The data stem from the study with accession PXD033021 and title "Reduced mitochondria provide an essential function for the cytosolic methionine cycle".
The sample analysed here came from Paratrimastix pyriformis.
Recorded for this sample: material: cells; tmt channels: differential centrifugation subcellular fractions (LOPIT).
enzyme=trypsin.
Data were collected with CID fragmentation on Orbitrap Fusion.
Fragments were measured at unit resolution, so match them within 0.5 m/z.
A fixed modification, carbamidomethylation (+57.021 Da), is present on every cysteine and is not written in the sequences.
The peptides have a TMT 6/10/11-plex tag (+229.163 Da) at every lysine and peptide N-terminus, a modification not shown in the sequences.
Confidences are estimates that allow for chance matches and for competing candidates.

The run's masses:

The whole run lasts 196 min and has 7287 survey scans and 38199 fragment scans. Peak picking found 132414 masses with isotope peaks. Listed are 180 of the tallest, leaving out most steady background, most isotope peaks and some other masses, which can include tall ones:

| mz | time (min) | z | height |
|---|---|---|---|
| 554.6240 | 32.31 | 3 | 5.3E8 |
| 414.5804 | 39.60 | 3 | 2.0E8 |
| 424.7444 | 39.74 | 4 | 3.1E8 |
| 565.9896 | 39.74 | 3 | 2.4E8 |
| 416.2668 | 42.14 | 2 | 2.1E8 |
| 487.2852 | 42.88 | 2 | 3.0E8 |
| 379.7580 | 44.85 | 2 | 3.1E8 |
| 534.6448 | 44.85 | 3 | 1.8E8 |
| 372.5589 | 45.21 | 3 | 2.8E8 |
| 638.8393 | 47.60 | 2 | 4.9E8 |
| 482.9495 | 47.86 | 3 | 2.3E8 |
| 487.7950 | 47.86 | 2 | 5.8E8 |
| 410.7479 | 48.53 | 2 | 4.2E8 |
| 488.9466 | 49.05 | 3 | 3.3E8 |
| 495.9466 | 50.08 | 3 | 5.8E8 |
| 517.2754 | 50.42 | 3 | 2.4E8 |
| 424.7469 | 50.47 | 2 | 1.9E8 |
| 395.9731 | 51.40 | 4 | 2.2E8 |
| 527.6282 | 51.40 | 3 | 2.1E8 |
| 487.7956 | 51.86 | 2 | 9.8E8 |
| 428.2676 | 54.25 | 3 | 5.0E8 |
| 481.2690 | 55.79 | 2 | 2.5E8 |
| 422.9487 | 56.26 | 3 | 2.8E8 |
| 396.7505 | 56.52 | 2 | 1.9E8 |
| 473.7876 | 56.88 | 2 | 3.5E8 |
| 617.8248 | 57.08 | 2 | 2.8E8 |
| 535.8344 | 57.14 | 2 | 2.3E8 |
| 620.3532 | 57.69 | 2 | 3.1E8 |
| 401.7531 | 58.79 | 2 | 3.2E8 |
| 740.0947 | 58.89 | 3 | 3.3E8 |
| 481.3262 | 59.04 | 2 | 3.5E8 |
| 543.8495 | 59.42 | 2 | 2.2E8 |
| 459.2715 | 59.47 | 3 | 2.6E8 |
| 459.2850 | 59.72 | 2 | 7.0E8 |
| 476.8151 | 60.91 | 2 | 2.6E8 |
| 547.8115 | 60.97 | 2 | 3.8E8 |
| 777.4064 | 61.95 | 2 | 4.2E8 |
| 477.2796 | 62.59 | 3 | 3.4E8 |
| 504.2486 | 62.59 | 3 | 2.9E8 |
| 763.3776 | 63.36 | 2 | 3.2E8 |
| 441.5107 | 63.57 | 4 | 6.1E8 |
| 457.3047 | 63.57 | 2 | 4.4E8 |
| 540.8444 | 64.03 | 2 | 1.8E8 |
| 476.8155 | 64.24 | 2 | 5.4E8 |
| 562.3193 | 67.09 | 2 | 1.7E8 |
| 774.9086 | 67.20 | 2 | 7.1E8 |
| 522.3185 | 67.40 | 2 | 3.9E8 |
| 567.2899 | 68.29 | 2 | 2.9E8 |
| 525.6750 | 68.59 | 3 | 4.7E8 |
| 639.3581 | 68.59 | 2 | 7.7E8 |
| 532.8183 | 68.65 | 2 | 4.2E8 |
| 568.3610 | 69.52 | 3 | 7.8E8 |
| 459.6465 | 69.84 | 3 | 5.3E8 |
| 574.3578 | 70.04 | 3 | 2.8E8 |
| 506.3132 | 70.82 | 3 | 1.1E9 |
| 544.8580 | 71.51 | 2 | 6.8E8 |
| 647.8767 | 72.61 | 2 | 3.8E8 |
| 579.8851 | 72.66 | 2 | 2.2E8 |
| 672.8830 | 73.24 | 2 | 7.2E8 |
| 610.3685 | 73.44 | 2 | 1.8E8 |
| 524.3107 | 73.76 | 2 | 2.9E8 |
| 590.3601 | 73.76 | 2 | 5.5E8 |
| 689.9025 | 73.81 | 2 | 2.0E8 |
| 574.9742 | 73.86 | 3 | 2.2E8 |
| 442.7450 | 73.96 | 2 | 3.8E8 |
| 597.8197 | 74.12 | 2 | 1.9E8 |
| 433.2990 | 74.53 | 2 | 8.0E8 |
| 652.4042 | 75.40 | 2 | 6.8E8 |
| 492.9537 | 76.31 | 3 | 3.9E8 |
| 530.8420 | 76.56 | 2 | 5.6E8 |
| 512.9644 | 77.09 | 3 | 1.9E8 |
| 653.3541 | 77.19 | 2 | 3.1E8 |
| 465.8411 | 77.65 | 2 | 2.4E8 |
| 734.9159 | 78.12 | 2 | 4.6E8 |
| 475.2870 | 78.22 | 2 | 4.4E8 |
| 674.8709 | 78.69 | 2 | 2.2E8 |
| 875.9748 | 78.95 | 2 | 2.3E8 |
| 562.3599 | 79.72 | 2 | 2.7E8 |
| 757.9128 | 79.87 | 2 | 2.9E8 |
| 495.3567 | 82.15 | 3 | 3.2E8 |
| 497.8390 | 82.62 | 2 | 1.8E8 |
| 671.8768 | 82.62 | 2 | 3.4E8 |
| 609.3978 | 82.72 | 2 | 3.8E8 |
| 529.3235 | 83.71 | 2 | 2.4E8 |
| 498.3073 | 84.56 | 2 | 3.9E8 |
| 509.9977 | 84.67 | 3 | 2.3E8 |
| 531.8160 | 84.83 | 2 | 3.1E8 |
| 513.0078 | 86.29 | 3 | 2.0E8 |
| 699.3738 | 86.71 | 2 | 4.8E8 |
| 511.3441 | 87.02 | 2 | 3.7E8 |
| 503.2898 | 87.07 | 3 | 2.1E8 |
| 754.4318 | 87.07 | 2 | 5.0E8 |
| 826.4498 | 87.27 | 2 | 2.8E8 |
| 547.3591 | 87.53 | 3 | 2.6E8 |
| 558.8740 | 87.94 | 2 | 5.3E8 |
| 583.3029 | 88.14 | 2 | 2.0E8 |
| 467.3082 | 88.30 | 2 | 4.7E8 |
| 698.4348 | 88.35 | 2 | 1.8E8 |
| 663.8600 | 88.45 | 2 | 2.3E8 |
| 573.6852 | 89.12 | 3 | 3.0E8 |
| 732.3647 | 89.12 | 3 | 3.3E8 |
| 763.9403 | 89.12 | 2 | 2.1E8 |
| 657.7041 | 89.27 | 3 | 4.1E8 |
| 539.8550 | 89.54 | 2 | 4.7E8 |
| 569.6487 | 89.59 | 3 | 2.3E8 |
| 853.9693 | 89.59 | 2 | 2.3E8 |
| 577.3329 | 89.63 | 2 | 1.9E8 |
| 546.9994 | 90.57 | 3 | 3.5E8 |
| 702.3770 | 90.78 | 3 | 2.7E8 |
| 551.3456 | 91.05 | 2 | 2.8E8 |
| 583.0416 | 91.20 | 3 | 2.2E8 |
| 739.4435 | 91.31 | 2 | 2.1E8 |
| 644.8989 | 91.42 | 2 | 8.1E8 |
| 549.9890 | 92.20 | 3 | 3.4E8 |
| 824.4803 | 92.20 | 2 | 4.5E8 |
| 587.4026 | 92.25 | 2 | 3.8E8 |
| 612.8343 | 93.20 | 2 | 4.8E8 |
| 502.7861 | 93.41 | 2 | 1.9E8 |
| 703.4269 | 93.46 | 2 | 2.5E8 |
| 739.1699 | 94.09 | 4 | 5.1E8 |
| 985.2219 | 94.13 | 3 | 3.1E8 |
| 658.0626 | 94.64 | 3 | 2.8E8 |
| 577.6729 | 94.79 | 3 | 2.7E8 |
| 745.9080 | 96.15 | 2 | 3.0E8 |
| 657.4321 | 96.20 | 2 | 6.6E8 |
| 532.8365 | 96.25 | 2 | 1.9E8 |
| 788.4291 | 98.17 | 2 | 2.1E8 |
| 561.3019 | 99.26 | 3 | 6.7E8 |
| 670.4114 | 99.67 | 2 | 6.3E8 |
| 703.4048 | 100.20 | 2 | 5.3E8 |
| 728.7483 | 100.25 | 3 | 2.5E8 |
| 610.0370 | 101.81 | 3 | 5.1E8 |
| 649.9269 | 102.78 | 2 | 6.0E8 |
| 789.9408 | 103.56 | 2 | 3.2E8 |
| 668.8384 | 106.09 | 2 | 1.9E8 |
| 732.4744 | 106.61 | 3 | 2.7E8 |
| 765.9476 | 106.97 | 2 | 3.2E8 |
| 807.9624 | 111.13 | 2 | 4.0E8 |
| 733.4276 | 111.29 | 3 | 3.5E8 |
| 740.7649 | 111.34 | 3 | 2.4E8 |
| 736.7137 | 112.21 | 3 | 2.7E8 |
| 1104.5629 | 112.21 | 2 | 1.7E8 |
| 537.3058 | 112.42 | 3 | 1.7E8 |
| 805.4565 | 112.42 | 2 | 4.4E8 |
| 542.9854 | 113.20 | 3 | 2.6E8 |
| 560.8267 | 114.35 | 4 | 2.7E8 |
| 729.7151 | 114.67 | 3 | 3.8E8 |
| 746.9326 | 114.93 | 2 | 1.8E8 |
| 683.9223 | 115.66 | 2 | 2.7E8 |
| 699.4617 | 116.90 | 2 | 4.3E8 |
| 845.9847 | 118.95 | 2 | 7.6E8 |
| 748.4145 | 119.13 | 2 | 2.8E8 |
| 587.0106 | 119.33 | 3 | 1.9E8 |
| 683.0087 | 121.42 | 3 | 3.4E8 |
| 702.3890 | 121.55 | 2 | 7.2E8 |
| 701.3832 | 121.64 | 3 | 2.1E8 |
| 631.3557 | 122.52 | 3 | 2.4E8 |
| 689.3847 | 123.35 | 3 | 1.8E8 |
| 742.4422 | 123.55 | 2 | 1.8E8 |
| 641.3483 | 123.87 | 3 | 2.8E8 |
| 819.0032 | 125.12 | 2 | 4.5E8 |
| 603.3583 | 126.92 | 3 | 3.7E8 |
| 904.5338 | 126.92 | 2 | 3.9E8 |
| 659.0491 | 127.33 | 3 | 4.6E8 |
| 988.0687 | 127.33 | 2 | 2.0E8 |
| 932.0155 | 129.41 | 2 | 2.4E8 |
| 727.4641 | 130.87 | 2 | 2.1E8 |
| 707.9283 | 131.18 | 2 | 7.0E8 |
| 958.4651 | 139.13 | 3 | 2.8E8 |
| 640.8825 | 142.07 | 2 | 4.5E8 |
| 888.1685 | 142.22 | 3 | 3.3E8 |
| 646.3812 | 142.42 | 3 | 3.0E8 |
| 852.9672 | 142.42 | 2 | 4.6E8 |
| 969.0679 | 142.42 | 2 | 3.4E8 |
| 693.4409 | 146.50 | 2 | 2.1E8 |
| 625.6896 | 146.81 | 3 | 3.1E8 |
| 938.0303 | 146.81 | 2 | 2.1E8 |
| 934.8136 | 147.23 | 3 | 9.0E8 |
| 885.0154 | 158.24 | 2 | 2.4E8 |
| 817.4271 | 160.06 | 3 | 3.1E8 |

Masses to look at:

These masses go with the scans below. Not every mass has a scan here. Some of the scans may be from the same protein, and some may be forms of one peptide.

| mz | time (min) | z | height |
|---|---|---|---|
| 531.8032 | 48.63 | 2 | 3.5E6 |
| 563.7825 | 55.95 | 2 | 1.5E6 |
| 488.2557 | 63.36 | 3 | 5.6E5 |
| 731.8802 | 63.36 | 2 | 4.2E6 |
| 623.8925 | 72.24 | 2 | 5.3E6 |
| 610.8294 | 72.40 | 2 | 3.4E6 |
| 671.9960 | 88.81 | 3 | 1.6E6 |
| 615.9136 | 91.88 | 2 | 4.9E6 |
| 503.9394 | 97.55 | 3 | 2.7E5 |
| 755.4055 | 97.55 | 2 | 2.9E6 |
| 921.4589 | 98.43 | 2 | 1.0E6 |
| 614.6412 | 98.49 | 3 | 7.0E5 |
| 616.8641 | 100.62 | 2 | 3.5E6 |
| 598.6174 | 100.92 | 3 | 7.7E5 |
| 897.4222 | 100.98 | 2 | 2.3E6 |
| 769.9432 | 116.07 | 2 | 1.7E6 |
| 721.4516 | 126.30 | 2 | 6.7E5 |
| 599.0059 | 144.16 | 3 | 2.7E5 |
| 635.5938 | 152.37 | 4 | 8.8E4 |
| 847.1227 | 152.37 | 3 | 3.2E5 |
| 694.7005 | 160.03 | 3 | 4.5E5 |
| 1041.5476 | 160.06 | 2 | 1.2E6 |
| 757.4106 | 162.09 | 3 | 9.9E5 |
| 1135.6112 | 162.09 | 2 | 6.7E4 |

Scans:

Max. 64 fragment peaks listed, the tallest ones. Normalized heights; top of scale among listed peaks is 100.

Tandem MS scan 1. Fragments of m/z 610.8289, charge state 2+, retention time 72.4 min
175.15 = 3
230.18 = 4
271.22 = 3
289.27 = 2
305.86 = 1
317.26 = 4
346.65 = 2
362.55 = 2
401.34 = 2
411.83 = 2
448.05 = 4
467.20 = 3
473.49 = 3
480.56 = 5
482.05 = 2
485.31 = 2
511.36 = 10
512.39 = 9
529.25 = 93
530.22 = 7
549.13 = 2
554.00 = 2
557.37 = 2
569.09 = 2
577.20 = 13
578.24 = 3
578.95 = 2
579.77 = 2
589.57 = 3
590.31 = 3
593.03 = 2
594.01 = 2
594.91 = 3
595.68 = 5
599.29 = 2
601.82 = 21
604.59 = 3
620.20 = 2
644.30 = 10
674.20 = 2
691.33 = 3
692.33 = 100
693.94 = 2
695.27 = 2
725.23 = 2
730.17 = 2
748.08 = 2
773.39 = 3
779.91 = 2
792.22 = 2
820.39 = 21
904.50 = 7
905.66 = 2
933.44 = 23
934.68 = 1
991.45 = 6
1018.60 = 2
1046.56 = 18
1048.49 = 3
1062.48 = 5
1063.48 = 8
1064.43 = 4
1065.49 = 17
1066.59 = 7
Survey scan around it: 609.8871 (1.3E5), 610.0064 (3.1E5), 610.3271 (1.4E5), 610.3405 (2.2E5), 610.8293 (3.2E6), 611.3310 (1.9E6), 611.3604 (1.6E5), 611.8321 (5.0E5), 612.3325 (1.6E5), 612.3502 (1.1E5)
Best hit: SMEDQLIR, 0.99
Protein: Dynein heavy chain 8 (PAPYR_5947, A0ABQ8ULL9)
Fragment matches: y1 = 175.15 | y2-17 = 271.22 | b1 = 317.26 | y3 = 401.34 | y4-18 = 511.36 | y4 = 529.25 | y4+i = 530.22 | b3 = 577.20 | b3+i = 578.24 | prec-18^2 = 601.82 | y5 = 644.30 | b4 = 692.33 | y6 = 773.39 | b5 = 820.39 | y7 = 904.50 | y7+i = 905.66 | b6 = 933.44 | b7 = 1046.56

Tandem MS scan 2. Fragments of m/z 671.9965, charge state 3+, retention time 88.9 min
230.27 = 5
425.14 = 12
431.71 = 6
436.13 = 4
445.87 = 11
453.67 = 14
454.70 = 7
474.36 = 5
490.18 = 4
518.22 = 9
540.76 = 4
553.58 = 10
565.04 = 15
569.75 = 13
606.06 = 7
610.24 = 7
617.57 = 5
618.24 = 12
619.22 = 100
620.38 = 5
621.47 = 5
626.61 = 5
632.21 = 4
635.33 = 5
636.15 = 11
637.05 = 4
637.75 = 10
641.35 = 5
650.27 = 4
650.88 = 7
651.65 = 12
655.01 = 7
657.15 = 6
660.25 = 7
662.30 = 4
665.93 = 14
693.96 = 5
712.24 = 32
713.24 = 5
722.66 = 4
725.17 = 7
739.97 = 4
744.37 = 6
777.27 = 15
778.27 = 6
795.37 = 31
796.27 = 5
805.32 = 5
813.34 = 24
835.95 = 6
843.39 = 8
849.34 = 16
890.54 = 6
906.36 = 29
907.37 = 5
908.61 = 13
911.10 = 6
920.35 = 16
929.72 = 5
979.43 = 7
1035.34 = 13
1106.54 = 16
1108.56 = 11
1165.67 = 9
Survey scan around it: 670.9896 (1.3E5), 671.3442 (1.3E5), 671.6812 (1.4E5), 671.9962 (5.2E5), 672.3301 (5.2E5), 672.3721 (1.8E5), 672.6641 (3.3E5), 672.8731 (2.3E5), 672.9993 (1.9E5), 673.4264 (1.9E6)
Best hit: MIYGTIAEGHFCTER, 0.99
Protein: Dynein heavy chain 8 (PAPYR_5947, A0ABQ8ULL9)
Fragment matches: y6^2 = 425.14 | y7^2 = 453.67 | b2 = 474.36 | y8^2 = 518.22 | y9^2 = 553.58 | y4 = 565.04 | y10^2 = 610.24 | b3-18 = 619.22 | b3-18+i = 620.38 | b10^2 or y11-18^2 = 651.65 | prec-18^3 = 665.93 | y5 = 712.24 | y5+i = 713.24 | b5-18 = 777.27 | b5-18+i = 778.27 | b5 = 795.37 | b5+i = 796.27 | b12^2 = 805.32 | y6 = 849.34 | b6-18 = 890.54 | y7 = 906.36 | y7+i = 907.37 | b6 = 908.61 | b14^2 = 920.35 | b7 = 979.43 | y8 = 1035.34 | y9 = 1106.54 | b8 = 1108.56 | b9 = 1165.67

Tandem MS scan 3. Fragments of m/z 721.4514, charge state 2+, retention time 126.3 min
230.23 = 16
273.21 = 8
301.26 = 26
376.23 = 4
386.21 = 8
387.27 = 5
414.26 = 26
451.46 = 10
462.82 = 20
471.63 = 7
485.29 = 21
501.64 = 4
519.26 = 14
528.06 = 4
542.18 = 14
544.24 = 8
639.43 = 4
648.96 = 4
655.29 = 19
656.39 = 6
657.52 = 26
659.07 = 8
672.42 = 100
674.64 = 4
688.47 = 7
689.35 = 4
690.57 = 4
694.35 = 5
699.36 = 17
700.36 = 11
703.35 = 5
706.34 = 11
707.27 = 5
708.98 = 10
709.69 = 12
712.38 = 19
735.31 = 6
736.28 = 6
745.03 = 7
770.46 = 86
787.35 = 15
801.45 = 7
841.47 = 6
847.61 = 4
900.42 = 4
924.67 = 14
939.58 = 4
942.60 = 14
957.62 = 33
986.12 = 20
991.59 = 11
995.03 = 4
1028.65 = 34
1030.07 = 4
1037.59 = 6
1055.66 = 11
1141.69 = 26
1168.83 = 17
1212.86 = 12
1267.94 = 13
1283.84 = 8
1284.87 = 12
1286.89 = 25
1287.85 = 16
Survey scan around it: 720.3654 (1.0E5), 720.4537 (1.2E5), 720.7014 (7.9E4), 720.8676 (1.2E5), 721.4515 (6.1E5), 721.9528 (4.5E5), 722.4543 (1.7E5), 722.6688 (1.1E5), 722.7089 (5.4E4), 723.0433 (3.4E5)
Best hit: ALAGLDATLLVR, 0.99
Protein: Dynein heavy chain 8 (PAPYR_5947, A0ABQ8ULL9)
Fragment matches: a1 = 273.21 | b1 = 301.26 | a2 = 386.21 | b2 = 414.26 | b3 = 485.29 | b4 = 542.18 | b5 = 655.29 | b5+i = 656.39 | y6 = 672.42 | prec-18^2 = 712.38 | b6 = 770.46 | y7 = 787.35 | b7 = 841.47 | y8 = 900.42 | b8-18 = 924.67 | y9-18 = 939.58 | b8 = 942.60 | y9 = 957.62 | y10 = 1028.65 | b9-18 = 1037.59 | b9 = 1055.66 | y11 = 1141.69 | b10 = 1168.83 | b11 = 1267.94

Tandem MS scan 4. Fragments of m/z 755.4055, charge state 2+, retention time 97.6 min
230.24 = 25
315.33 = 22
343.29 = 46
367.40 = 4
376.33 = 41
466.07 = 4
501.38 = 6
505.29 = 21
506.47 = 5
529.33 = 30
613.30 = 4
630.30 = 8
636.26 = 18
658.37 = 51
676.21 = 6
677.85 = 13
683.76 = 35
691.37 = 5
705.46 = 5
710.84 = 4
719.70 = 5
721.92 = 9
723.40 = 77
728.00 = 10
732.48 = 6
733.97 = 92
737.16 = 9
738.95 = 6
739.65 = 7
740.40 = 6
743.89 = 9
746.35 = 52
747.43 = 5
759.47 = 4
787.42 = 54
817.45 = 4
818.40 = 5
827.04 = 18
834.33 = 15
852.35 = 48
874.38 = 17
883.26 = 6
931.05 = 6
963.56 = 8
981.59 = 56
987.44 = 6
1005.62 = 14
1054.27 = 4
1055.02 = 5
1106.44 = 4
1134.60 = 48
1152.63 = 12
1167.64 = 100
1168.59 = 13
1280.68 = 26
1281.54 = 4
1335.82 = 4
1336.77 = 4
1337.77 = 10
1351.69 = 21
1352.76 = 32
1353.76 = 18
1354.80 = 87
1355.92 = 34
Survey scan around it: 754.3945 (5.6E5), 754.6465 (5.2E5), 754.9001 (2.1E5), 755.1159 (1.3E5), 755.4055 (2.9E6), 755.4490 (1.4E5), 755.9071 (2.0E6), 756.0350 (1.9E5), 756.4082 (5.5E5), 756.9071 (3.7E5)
Best hit: LWEESMEK, 0.99
Protein: Dynein heavy chain 8 (PAPYR_5947, A0ABQ8ULL9)
Fragment matches: a1 = 315.33 | b1 = 343.29 | y1 = 376.33 | a2 = 501.38 | y2 = 505.29 | y2+i = 506.47 | b2 = 529.33 | a3 = 630.30 | y3 = 636.26 | b3 = 658.37 | y4-18 = 705.46 | y4 = 723.40 | prec-18^2 = 746.35 | a4 = 759.47 | b4 = 787.42 | y5-18 = 834.33 | y5 = 852.35 | b5 = 874.38 | y6-18 = 963.56 | y6 = 981.59 | b6-18 = 987.44 | b6 = 1005.62 | a7 = 1106.44 | b7 = 1134.60 | y7 = 1167.64 | y7+i = 1168.59

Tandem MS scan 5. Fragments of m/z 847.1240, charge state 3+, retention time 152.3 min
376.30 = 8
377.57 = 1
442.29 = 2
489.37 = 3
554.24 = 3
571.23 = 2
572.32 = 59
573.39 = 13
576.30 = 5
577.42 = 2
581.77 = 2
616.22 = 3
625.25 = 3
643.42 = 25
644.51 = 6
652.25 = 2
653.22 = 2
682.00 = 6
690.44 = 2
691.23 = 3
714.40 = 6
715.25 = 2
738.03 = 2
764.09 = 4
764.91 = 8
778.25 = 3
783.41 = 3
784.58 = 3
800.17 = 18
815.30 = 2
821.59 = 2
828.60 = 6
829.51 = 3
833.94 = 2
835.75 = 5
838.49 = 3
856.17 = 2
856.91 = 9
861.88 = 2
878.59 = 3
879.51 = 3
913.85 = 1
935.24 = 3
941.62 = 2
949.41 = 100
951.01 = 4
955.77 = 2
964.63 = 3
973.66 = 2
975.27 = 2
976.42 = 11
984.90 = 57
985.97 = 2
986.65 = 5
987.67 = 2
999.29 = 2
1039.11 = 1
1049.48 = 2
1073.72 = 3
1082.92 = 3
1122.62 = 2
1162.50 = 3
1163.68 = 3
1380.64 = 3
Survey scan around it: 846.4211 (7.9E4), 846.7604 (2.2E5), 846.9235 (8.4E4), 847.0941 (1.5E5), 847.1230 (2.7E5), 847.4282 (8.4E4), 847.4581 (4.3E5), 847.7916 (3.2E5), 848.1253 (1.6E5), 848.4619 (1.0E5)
Best hit: EFPDTTEISMFALNAAPVK, 0.99
Protein: Dynein heavy chain 8 (PAPYR_5947, A0ABQ8ULL9)
Fragment matches: y1 = 376.30 | y3 = 572.32 | y3+i = 573.39 | b9-18^2 = 616.22 | y4 = 643.42 | y4+i = 644.51 | y5 = 714.40 | y5+i = 715.25 | b12^2 = 800.17 | y6 = 828.60 | y6+i = 829.51 | b13^2 = 856.91 | b15^2 = 949.41 | b16^2 = 984.90 | b7 = 1049.48 | b8 = 1162.50 | b8+i = 1163.68 | b10 = 1380.64

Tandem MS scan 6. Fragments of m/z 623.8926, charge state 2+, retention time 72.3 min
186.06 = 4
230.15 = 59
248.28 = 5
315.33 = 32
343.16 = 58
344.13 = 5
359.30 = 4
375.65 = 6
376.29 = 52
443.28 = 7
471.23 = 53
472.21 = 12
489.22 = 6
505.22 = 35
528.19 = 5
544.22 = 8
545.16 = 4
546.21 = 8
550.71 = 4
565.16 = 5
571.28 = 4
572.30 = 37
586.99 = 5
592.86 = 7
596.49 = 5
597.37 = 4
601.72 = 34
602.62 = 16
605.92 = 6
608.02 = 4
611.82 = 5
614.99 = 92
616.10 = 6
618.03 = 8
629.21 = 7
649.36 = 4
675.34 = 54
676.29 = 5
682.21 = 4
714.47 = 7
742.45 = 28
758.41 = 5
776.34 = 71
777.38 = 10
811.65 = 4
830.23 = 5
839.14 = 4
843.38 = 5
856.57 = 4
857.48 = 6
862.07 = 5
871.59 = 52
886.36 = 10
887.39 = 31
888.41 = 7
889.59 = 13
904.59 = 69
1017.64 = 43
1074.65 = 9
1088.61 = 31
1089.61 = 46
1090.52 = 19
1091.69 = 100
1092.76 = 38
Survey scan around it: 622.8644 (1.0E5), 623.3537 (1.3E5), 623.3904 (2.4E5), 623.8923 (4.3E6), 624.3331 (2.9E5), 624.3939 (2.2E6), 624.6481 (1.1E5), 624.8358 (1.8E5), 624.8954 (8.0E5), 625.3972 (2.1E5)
Best hit: LQTGIEK, 0.99
Protein: Dynein heavy chain 8 (PAPYR_5947, A0ABQ8ULL9)
Fragment matches: a1 = 315.33 | b1 = 343.16 | y1 = 376.29 | a2 = 443.28 | b2 = 471.23 | b2+i = 472.21 | y2 = 505.22 | a3 = 544.22 | b3 = 572.30 | prec-18^2 = 614.99 | b4 = 629.21 | y4 = 675.34 | y4+i = 676.29 | a5 = 714.47 | b5 = 742.45 | y5-18 = 758.41 | y5 = 776.34 | y5+i = 777.38 | y6-18 = 886.36 | y6 = 904.59

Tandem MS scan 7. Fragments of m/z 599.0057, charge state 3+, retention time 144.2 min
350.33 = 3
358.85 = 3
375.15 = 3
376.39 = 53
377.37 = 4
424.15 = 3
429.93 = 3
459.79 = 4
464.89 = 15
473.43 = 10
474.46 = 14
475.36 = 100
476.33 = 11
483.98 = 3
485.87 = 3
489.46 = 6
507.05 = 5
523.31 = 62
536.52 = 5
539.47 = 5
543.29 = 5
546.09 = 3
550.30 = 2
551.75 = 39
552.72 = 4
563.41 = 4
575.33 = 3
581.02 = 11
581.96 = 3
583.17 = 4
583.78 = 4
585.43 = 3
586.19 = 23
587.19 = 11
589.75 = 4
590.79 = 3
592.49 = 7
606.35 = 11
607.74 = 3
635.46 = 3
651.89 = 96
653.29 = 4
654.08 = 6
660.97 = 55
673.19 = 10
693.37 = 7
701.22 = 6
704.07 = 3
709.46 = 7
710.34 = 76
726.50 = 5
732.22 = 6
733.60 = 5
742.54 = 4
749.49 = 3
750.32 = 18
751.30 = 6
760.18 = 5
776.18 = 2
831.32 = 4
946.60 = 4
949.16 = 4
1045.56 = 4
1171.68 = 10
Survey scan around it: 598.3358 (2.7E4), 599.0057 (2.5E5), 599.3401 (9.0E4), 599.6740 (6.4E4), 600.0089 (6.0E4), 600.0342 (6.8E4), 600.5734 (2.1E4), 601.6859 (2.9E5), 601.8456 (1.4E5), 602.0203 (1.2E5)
Best hit: MAGLASWVGSMVK, 0.99
Protein: Dynein heavy chain 8 (PAPYR_5947, A0ABQ8ULL9)
Fragment matches: y1 = 376.39 | y1+i = 377.37 | b7-18^2 = 464.89 | y2 = 475.36 | y2+i = 476.33 | b8^2 = 523.31 | b9^2 = 551.75 | b10-18^2 = 586.19 | y3 = 606.35 | b11-18^2 = 651.89 | y10^2 = 654.08 | b11^2 = 660.97 | b5 = 673.19 | y4 = 693.37 | b12^2 = 710.34 | y5 = 750.32 | y5+i = 751.30 | b7 = 946.60 | b8 = 1045.56 | b10-18 = 1171.68

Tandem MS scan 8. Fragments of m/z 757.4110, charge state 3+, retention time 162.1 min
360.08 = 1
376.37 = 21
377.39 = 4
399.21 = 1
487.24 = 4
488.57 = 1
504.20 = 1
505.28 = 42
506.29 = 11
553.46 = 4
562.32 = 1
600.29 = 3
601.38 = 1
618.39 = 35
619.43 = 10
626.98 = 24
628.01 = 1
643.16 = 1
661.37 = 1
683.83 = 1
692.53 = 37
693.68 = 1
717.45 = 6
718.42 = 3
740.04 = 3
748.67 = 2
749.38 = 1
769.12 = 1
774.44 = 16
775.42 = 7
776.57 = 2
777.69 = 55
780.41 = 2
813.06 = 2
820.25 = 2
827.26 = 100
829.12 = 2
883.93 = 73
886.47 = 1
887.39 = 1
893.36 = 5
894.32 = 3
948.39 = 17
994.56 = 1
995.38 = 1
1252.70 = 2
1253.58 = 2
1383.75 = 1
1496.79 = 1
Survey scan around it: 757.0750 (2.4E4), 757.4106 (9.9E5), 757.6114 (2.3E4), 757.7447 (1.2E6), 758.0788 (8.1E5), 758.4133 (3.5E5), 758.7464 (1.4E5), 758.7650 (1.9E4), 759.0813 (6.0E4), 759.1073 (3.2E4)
Best hit: SYNWITEEMLGVIEK, 0.99
Protein: Dynein heavy chain 8 (PAPYR_5947, A0ABQ8ULL9)
Fragment matches: y1 = 376.37 | y1+i = 377.39 | y2-18 = 487.24 | y2 = 505.28 | y2+i = 506.29 | b7-18^2 = 553.46 | y3-18 = 600.29 | y3-18+i = 601.38 | y3 = 618.39 | y3+i = 619.43 | b8^2 = 626.98 | b9^2 = 692.53 | y4 = 717.45 | y4+i = 718.42 | b10-18^2 = 740.04 | y5 = 774.44 | y5+i = 775.42 | b11^2 = 777.69 | b4 = 780.41 | b12^2 = 827.26 | b13^2 = 883.93 | b5 = 893.36 | b5+i = 894.32 | b14^2 = 948.39

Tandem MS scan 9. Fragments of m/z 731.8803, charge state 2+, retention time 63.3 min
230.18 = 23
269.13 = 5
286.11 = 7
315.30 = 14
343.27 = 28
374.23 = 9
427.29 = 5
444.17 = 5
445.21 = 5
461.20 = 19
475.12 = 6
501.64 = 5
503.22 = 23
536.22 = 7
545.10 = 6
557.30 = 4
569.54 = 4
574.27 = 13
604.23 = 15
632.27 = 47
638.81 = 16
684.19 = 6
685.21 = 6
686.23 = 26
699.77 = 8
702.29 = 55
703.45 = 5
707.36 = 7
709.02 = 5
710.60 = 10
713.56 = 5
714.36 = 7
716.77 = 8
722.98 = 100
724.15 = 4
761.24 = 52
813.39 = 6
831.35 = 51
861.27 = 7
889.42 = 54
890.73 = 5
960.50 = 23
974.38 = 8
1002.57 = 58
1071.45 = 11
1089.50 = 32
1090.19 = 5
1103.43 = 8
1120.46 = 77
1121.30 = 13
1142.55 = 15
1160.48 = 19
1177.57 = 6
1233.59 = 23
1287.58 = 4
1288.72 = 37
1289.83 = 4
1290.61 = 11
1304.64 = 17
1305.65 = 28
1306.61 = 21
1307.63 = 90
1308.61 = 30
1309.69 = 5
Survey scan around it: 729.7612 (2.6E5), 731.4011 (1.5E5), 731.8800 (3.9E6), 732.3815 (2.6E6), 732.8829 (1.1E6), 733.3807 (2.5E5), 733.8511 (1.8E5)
Best hit: LCEEQLSAQR, 0.99
Protein: Dynein heavy chain 8 (PAPYR_5947, A0ABQ8ULL9)
Fragment matches: y2-17 = 286.11 | a1 = 315.30 | b1 = 343.27 | y3 = 374.23 | y4-17 = 444.17 | y4 = 461.20 | a2 = 475.12 | b2 = 503.22 | y5-17 = 557.30 | y5 = 574.27 | a3 = 604.23 | b3 = 632.27 | y6 = 702.29 | y6+i = 703.45 | prec-18^2 = 722.98 | b4 = 761.24 | y7-18 = 813.39 | y7 = 831.35 | b5 = 889.42 | y8 = 960.50 | a6 = 974.38 | b6 = 1002.57 | b7-18 = 1071.45 | b7 = 1089.50 | y9-17 = 1103.43 | y9 = 1120.46 | y9+i = 1121.30 | b8-18 = 1142.55 | b8 = 1160.48 | b9 = 1288.72 | b9+i = 1289.83

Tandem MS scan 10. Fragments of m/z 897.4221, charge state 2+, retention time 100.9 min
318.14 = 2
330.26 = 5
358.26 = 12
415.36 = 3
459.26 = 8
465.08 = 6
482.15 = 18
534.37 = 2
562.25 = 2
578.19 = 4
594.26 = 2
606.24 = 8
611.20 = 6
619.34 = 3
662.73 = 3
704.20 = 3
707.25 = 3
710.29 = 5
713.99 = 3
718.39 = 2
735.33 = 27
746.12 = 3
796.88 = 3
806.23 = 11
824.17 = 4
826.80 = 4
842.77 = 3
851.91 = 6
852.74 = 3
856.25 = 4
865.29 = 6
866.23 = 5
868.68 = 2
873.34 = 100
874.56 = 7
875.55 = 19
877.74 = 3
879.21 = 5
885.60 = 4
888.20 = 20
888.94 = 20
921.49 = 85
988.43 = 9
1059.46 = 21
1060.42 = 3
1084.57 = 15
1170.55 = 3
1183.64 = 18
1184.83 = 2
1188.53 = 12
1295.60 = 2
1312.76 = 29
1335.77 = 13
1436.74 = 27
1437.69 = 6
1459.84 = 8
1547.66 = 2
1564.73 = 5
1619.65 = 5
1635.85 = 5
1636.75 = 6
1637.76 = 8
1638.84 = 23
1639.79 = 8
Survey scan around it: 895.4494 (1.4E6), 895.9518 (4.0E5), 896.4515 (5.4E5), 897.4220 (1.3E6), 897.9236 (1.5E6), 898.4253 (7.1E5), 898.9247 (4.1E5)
Best hit: QTFEADYVEFCR, 0.99
Protein: Dynein heavy chain 8 (PAPYR_5947, A0ABQ8ULL9)
Fragment matches: y2-17 = 318.14 | a1 = 330.26 | b1 = 358.26 | b2 = 459.26 | y3 = 482.15 | y4-17 = 594.26 | b3 = 606.24 | y4 = 611.20 | y5 = 710.29 | b4-17 = 718.39 | b4 = 735.33 | b5 = 806.23 | y6 = 873.34 | prec-18^2 = 888.20 | b6 = 921.49 | y7 = 988.43 | y8 = 1059.46 | y8+i = 1060.42 | b7 = 1084.57 | y9-18 = 1170.55 | b8 = 1183.64 | b8+i = 1184.83 | y9 = 1188.53 | b9-17 = 1295.60 | b9 = 1312.76 | y10 = 1335.77 | y11 = 1436.74 | y11+i = 1437.69 | b10 = 1459.84 | b11 = 1619.65

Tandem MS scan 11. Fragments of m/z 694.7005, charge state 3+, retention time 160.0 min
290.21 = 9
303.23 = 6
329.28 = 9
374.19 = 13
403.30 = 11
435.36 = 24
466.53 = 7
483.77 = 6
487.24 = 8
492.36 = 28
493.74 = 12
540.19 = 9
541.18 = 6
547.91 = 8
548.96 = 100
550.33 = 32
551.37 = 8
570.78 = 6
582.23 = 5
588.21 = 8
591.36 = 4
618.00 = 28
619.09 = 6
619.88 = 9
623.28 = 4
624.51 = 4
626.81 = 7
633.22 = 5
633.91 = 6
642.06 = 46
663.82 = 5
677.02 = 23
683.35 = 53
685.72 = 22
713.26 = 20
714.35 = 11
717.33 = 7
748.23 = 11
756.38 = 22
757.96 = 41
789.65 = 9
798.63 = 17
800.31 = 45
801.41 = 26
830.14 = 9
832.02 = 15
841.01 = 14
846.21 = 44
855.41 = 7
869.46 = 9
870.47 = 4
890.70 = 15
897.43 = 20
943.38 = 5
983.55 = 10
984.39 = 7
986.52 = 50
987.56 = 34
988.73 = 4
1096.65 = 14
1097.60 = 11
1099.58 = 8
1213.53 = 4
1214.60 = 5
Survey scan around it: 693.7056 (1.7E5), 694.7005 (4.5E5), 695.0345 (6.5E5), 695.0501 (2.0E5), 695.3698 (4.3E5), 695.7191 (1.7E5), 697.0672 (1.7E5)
Best hit: VPDTNLNLWSYFIDR, 0.99
Protein: Dynein heavy chain 8 (PAPYR_5947, A0ABQ8ULL9)
Fragment matches: y2 = 290.21 | b1 = 329.28 | y3 = 403.30 | b6^2 = 435.36 | b7^2 = 492.36 | y7^2 = 493.74 | b8^2 = 548.96 | y4 or y8^2 = 550.33 | b9^2 = 642.06 | y10^2 = 663.82 | b10^2 = 685.72 | y5 = 713.26 | y5+i = 714.35 | b5 = 756.38 | b11-18^2 = 757.96 | y6 = 800.31 | y6+i = 801.41 | b6 = 869.46 | b6+i = 870.47 | b13^2 = 897.43 | b7 = 983.55 | b7+i = 984.39 | y7 = 986.52 | y7+i = 987.56 | b8 = 1096.65 | b8+i = 1097.60 | y8 = 1099.58 | y9 = 1213.53

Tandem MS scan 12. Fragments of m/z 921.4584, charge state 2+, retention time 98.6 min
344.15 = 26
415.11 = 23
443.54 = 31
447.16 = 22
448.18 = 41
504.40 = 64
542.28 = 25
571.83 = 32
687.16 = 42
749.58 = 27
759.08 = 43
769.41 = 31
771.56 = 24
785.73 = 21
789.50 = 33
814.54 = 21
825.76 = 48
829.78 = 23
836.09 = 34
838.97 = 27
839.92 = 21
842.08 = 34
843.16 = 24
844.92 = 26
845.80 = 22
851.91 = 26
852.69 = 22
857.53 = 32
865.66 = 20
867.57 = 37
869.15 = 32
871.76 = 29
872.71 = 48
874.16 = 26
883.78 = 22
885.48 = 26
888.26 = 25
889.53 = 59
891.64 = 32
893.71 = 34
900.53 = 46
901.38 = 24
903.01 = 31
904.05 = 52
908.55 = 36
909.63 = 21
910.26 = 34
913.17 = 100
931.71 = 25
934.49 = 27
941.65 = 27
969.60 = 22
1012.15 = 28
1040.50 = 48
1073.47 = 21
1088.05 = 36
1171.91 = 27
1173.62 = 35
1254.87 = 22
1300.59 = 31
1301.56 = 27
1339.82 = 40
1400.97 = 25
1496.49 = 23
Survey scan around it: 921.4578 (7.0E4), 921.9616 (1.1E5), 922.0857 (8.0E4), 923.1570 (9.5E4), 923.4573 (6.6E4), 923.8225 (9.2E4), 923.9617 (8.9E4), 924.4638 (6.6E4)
Best hit: NVVQVCYMDESLR, 0.98
Protein: Dynein heavy chain 8 (PAPYR_5947, A0ABQ8ULL9)
Fragment matches: b1 = 344.15 | a2 = 415.11 | y4 = 504.40 | b3 = 542.28 | b5 = 769.41 | y8 = 1073.47 | y10 = 1300.59 | y10+i = 1301.56

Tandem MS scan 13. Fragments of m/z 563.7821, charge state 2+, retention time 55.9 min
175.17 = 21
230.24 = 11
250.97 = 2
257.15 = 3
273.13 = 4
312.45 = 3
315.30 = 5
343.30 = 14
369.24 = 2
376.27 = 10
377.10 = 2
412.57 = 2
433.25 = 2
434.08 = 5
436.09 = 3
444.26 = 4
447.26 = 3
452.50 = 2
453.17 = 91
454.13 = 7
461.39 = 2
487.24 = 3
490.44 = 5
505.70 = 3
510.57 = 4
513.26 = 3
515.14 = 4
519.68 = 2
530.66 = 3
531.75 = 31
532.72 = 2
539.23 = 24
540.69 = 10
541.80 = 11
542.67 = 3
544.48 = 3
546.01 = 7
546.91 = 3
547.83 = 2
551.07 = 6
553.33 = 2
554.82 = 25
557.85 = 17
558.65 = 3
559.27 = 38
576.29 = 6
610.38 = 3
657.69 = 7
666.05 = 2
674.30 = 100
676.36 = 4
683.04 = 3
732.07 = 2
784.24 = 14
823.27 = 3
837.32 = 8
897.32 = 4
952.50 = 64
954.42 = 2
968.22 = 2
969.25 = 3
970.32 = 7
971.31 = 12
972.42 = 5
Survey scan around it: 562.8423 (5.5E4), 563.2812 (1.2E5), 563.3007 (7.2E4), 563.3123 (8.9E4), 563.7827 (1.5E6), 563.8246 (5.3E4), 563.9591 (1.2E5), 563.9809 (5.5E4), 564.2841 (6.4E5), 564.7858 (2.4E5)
Best hit: ITDDYDR, 0.99
Protein: Dynein heavy chain 8 (PAPYR_5947, A0ABQ8ULL9)
Fragment matches: y1 = 175.17 | y2-17 = 273.13 | a1 = 315.30 | b1 = 343.30 | b2 = 444.26 | y3 = 453.17 | y3+i = 454.13 | prec-18^2 = 554.82 | b3 = 559.27 | b4 = 674.30 | y6 = 784.24 | b5 = 837.32 | b6 = 952.50

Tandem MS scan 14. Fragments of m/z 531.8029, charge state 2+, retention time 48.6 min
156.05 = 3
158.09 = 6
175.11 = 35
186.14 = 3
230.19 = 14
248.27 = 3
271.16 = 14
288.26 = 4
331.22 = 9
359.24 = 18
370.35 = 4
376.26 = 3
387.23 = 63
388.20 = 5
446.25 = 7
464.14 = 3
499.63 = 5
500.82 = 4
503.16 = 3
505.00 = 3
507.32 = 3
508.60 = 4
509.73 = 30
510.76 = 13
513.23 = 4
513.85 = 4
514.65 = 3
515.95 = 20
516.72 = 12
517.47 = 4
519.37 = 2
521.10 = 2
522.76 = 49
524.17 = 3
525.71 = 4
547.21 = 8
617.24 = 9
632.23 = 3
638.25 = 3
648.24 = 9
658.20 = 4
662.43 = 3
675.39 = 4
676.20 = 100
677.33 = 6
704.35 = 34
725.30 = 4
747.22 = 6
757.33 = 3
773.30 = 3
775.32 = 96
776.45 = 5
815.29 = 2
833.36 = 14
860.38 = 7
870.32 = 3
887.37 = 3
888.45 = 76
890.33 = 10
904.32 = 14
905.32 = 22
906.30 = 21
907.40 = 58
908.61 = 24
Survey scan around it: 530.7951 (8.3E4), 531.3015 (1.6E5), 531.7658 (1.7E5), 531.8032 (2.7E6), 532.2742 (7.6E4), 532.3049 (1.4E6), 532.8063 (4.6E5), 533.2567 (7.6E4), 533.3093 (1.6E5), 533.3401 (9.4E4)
Best hit: ESTEVLR, 0.99
Protein: Dynein heavy chain 8 (PAPYR_5947, A0ABQ8ULL9)
Fragment matches: y1-17 = 158.09 | y1 = 175.11 | y2-17 = 271.16 | y2 = 288.26 | a1 = 331.22 | b1 = 359.24 | y3 = 387.23 | y3+i = 388.20 | b2 = 446.25 | prec-18^2 = 522.76 | b3 = 547.21 | y5 = 617.24 | b4-18 = 658.20 | b4 = 676.20 | b4+i = 677.33 | y6 = 704.35 | b5-18 = 757.33 | b5 = 775.32 | b5+i = 776.45 | b6 = 888.45

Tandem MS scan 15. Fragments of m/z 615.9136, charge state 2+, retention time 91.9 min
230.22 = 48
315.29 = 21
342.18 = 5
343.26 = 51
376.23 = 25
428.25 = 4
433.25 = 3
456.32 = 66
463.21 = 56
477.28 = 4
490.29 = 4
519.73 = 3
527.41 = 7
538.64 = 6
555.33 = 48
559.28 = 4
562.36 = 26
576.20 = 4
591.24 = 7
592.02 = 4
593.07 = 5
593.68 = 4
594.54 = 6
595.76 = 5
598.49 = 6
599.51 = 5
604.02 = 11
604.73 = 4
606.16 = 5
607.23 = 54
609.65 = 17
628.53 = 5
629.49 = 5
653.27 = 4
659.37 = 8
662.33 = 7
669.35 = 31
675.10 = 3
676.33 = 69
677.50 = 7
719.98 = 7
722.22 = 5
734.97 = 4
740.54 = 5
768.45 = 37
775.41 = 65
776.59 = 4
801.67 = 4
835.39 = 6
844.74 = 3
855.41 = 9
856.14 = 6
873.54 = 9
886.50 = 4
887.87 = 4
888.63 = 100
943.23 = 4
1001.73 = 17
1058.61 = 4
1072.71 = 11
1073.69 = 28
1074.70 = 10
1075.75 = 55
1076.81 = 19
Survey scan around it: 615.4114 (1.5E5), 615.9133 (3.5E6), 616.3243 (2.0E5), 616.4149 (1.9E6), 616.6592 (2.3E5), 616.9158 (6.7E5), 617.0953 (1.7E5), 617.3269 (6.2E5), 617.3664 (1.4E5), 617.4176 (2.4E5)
Best hit: ILVNVSK, 0.99
Protein: Dynein heavy chain 8 (PAPYR_5947, A0ABQ8ULL9)
Fragment matches: a1 = 315.29 | b1 = 343.26 | y1 = 376.23 | a2 = 428.25 | b2 = 456.32 | y2 = 463.21 | a3 = 527.41 | b3 = 555.33 | y3 = 562.36 | prec-18^2 = 607.23 | y4-17 = 659.37 | b4 = 669.35 | y4 = 676.33 | y4+i = 677.50 | b5 = 768.45 | y5 = 775.41 | y5+i = 776.59 | b6 = 855.41 | y6 = 888.63

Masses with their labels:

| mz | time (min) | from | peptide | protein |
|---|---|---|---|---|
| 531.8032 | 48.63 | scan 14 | ESTEVLR | Dynein heavy chain 8 (A0ABQ8ULL9) |
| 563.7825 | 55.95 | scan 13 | ITDDYDR | Dynein heavy chain 8 (A0ABQ8ULL9) |
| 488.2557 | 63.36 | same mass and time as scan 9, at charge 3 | LCEEQLSAQR | Dynein heavy chain 8 (A0ABQ8ULL9) |
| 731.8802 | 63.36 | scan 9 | LCEEQLSAQR | Dynein heavy chain 8 (A0ABQ8ULL9) |
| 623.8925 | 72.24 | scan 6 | LQTGIEK | Dynein heavy chain 8 (A0ABQ8ULL9) |
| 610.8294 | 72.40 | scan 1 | SMEDQLIR | Dynein heavy chain 8 (A0ABQ8ULL9) |
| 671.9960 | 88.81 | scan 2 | MIYGTIAEGHFCTER | Dynein heavy chain 8 (A0ABQ8ULL9) |
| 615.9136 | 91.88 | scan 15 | ILVNVSK | Dynein heavy chain 8 (A0ABQ8ULL9) |
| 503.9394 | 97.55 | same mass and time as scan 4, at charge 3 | LWEESMEK | Dynein heavy chain 8 (A0ABQ8ULL9) |
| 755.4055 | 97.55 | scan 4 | LWEESMEK | Dynein heavy chain 8 (A0ABQ8ULL9) |
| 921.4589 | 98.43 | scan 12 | NVVQVCYMDESLR | Dynein heavy chain 8 (A0ABQ8ULL9) |
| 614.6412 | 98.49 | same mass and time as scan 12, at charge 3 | NVVQVCYMDESLR | Dynein heavy chain 8 (A0ABQ8ULL9) |
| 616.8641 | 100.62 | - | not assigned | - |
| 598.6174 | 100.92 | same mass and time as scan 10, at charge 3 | QTFEADYVEFCR | Dynein heavy chain 8 (A0ABQ8ULL9) |
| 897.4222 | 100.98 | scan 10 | QTFEADYVEFCR | Dynein heavy chain 8 (A0ABQ8ULL9) |
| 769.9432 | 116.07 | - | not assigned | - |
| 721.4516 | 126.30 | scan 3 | ALAGLDATLLVR | Dynein heavy chain 8 (A0ABQ8ULL9) |
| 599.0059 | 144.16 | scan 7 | MAGLASWVGSMVK | Dynein heavy chain 8 (A0ABQ8ULL9) |
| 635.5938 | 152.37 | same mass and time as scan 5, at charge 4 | EFPDTTEISMFALNAAPVK | Dynein heavy chain 8 (A0ABQ8ULL9) |
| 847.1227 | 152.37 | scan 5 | EFPDTTEISMFALNAAPVK | Dynein heavy chain 8 (A0ABQ8ULL9) |
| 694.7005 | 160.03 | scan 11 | VPDTNLNLWSYFIDR | Dynein heavy chain 8 (A0ABQ8ULL9) |
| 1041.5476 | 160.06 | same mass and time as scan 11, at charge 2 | VPDTNLNLWSYFIDR | Dynein heavy chain 8 (A0ABQ8ULL9) |
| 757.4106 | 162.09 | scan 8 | SYNWITEEMLGVIEK | Dynein heavy chain 8 (A0ABQ8ULL9) |
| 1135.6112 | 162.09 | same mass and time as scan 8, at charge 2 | SYNWITEEMLGVIEK | Dynein heavy chain 8 (A0ABQ8ULL9) |

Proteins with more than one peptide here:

- Scans 1, 2, 3, 4, 5, 6, 7, 8, 9, 10, 11, 12, 13, 14 and 15: 15 peptides of Dynein heavy chain 8 (PAPYR_5947, A0ABQ8ULL9). These scans cover residues 28-39, 188-199, 454-460, 558-565, 596-614, 1152-1164, 1616-1625, 2033-2039, 2304-2318, 2411-2418, 2627-2641, 2767-2773, 2970-2982, 3788-3802 and 3879-3885 of its 4255 residues.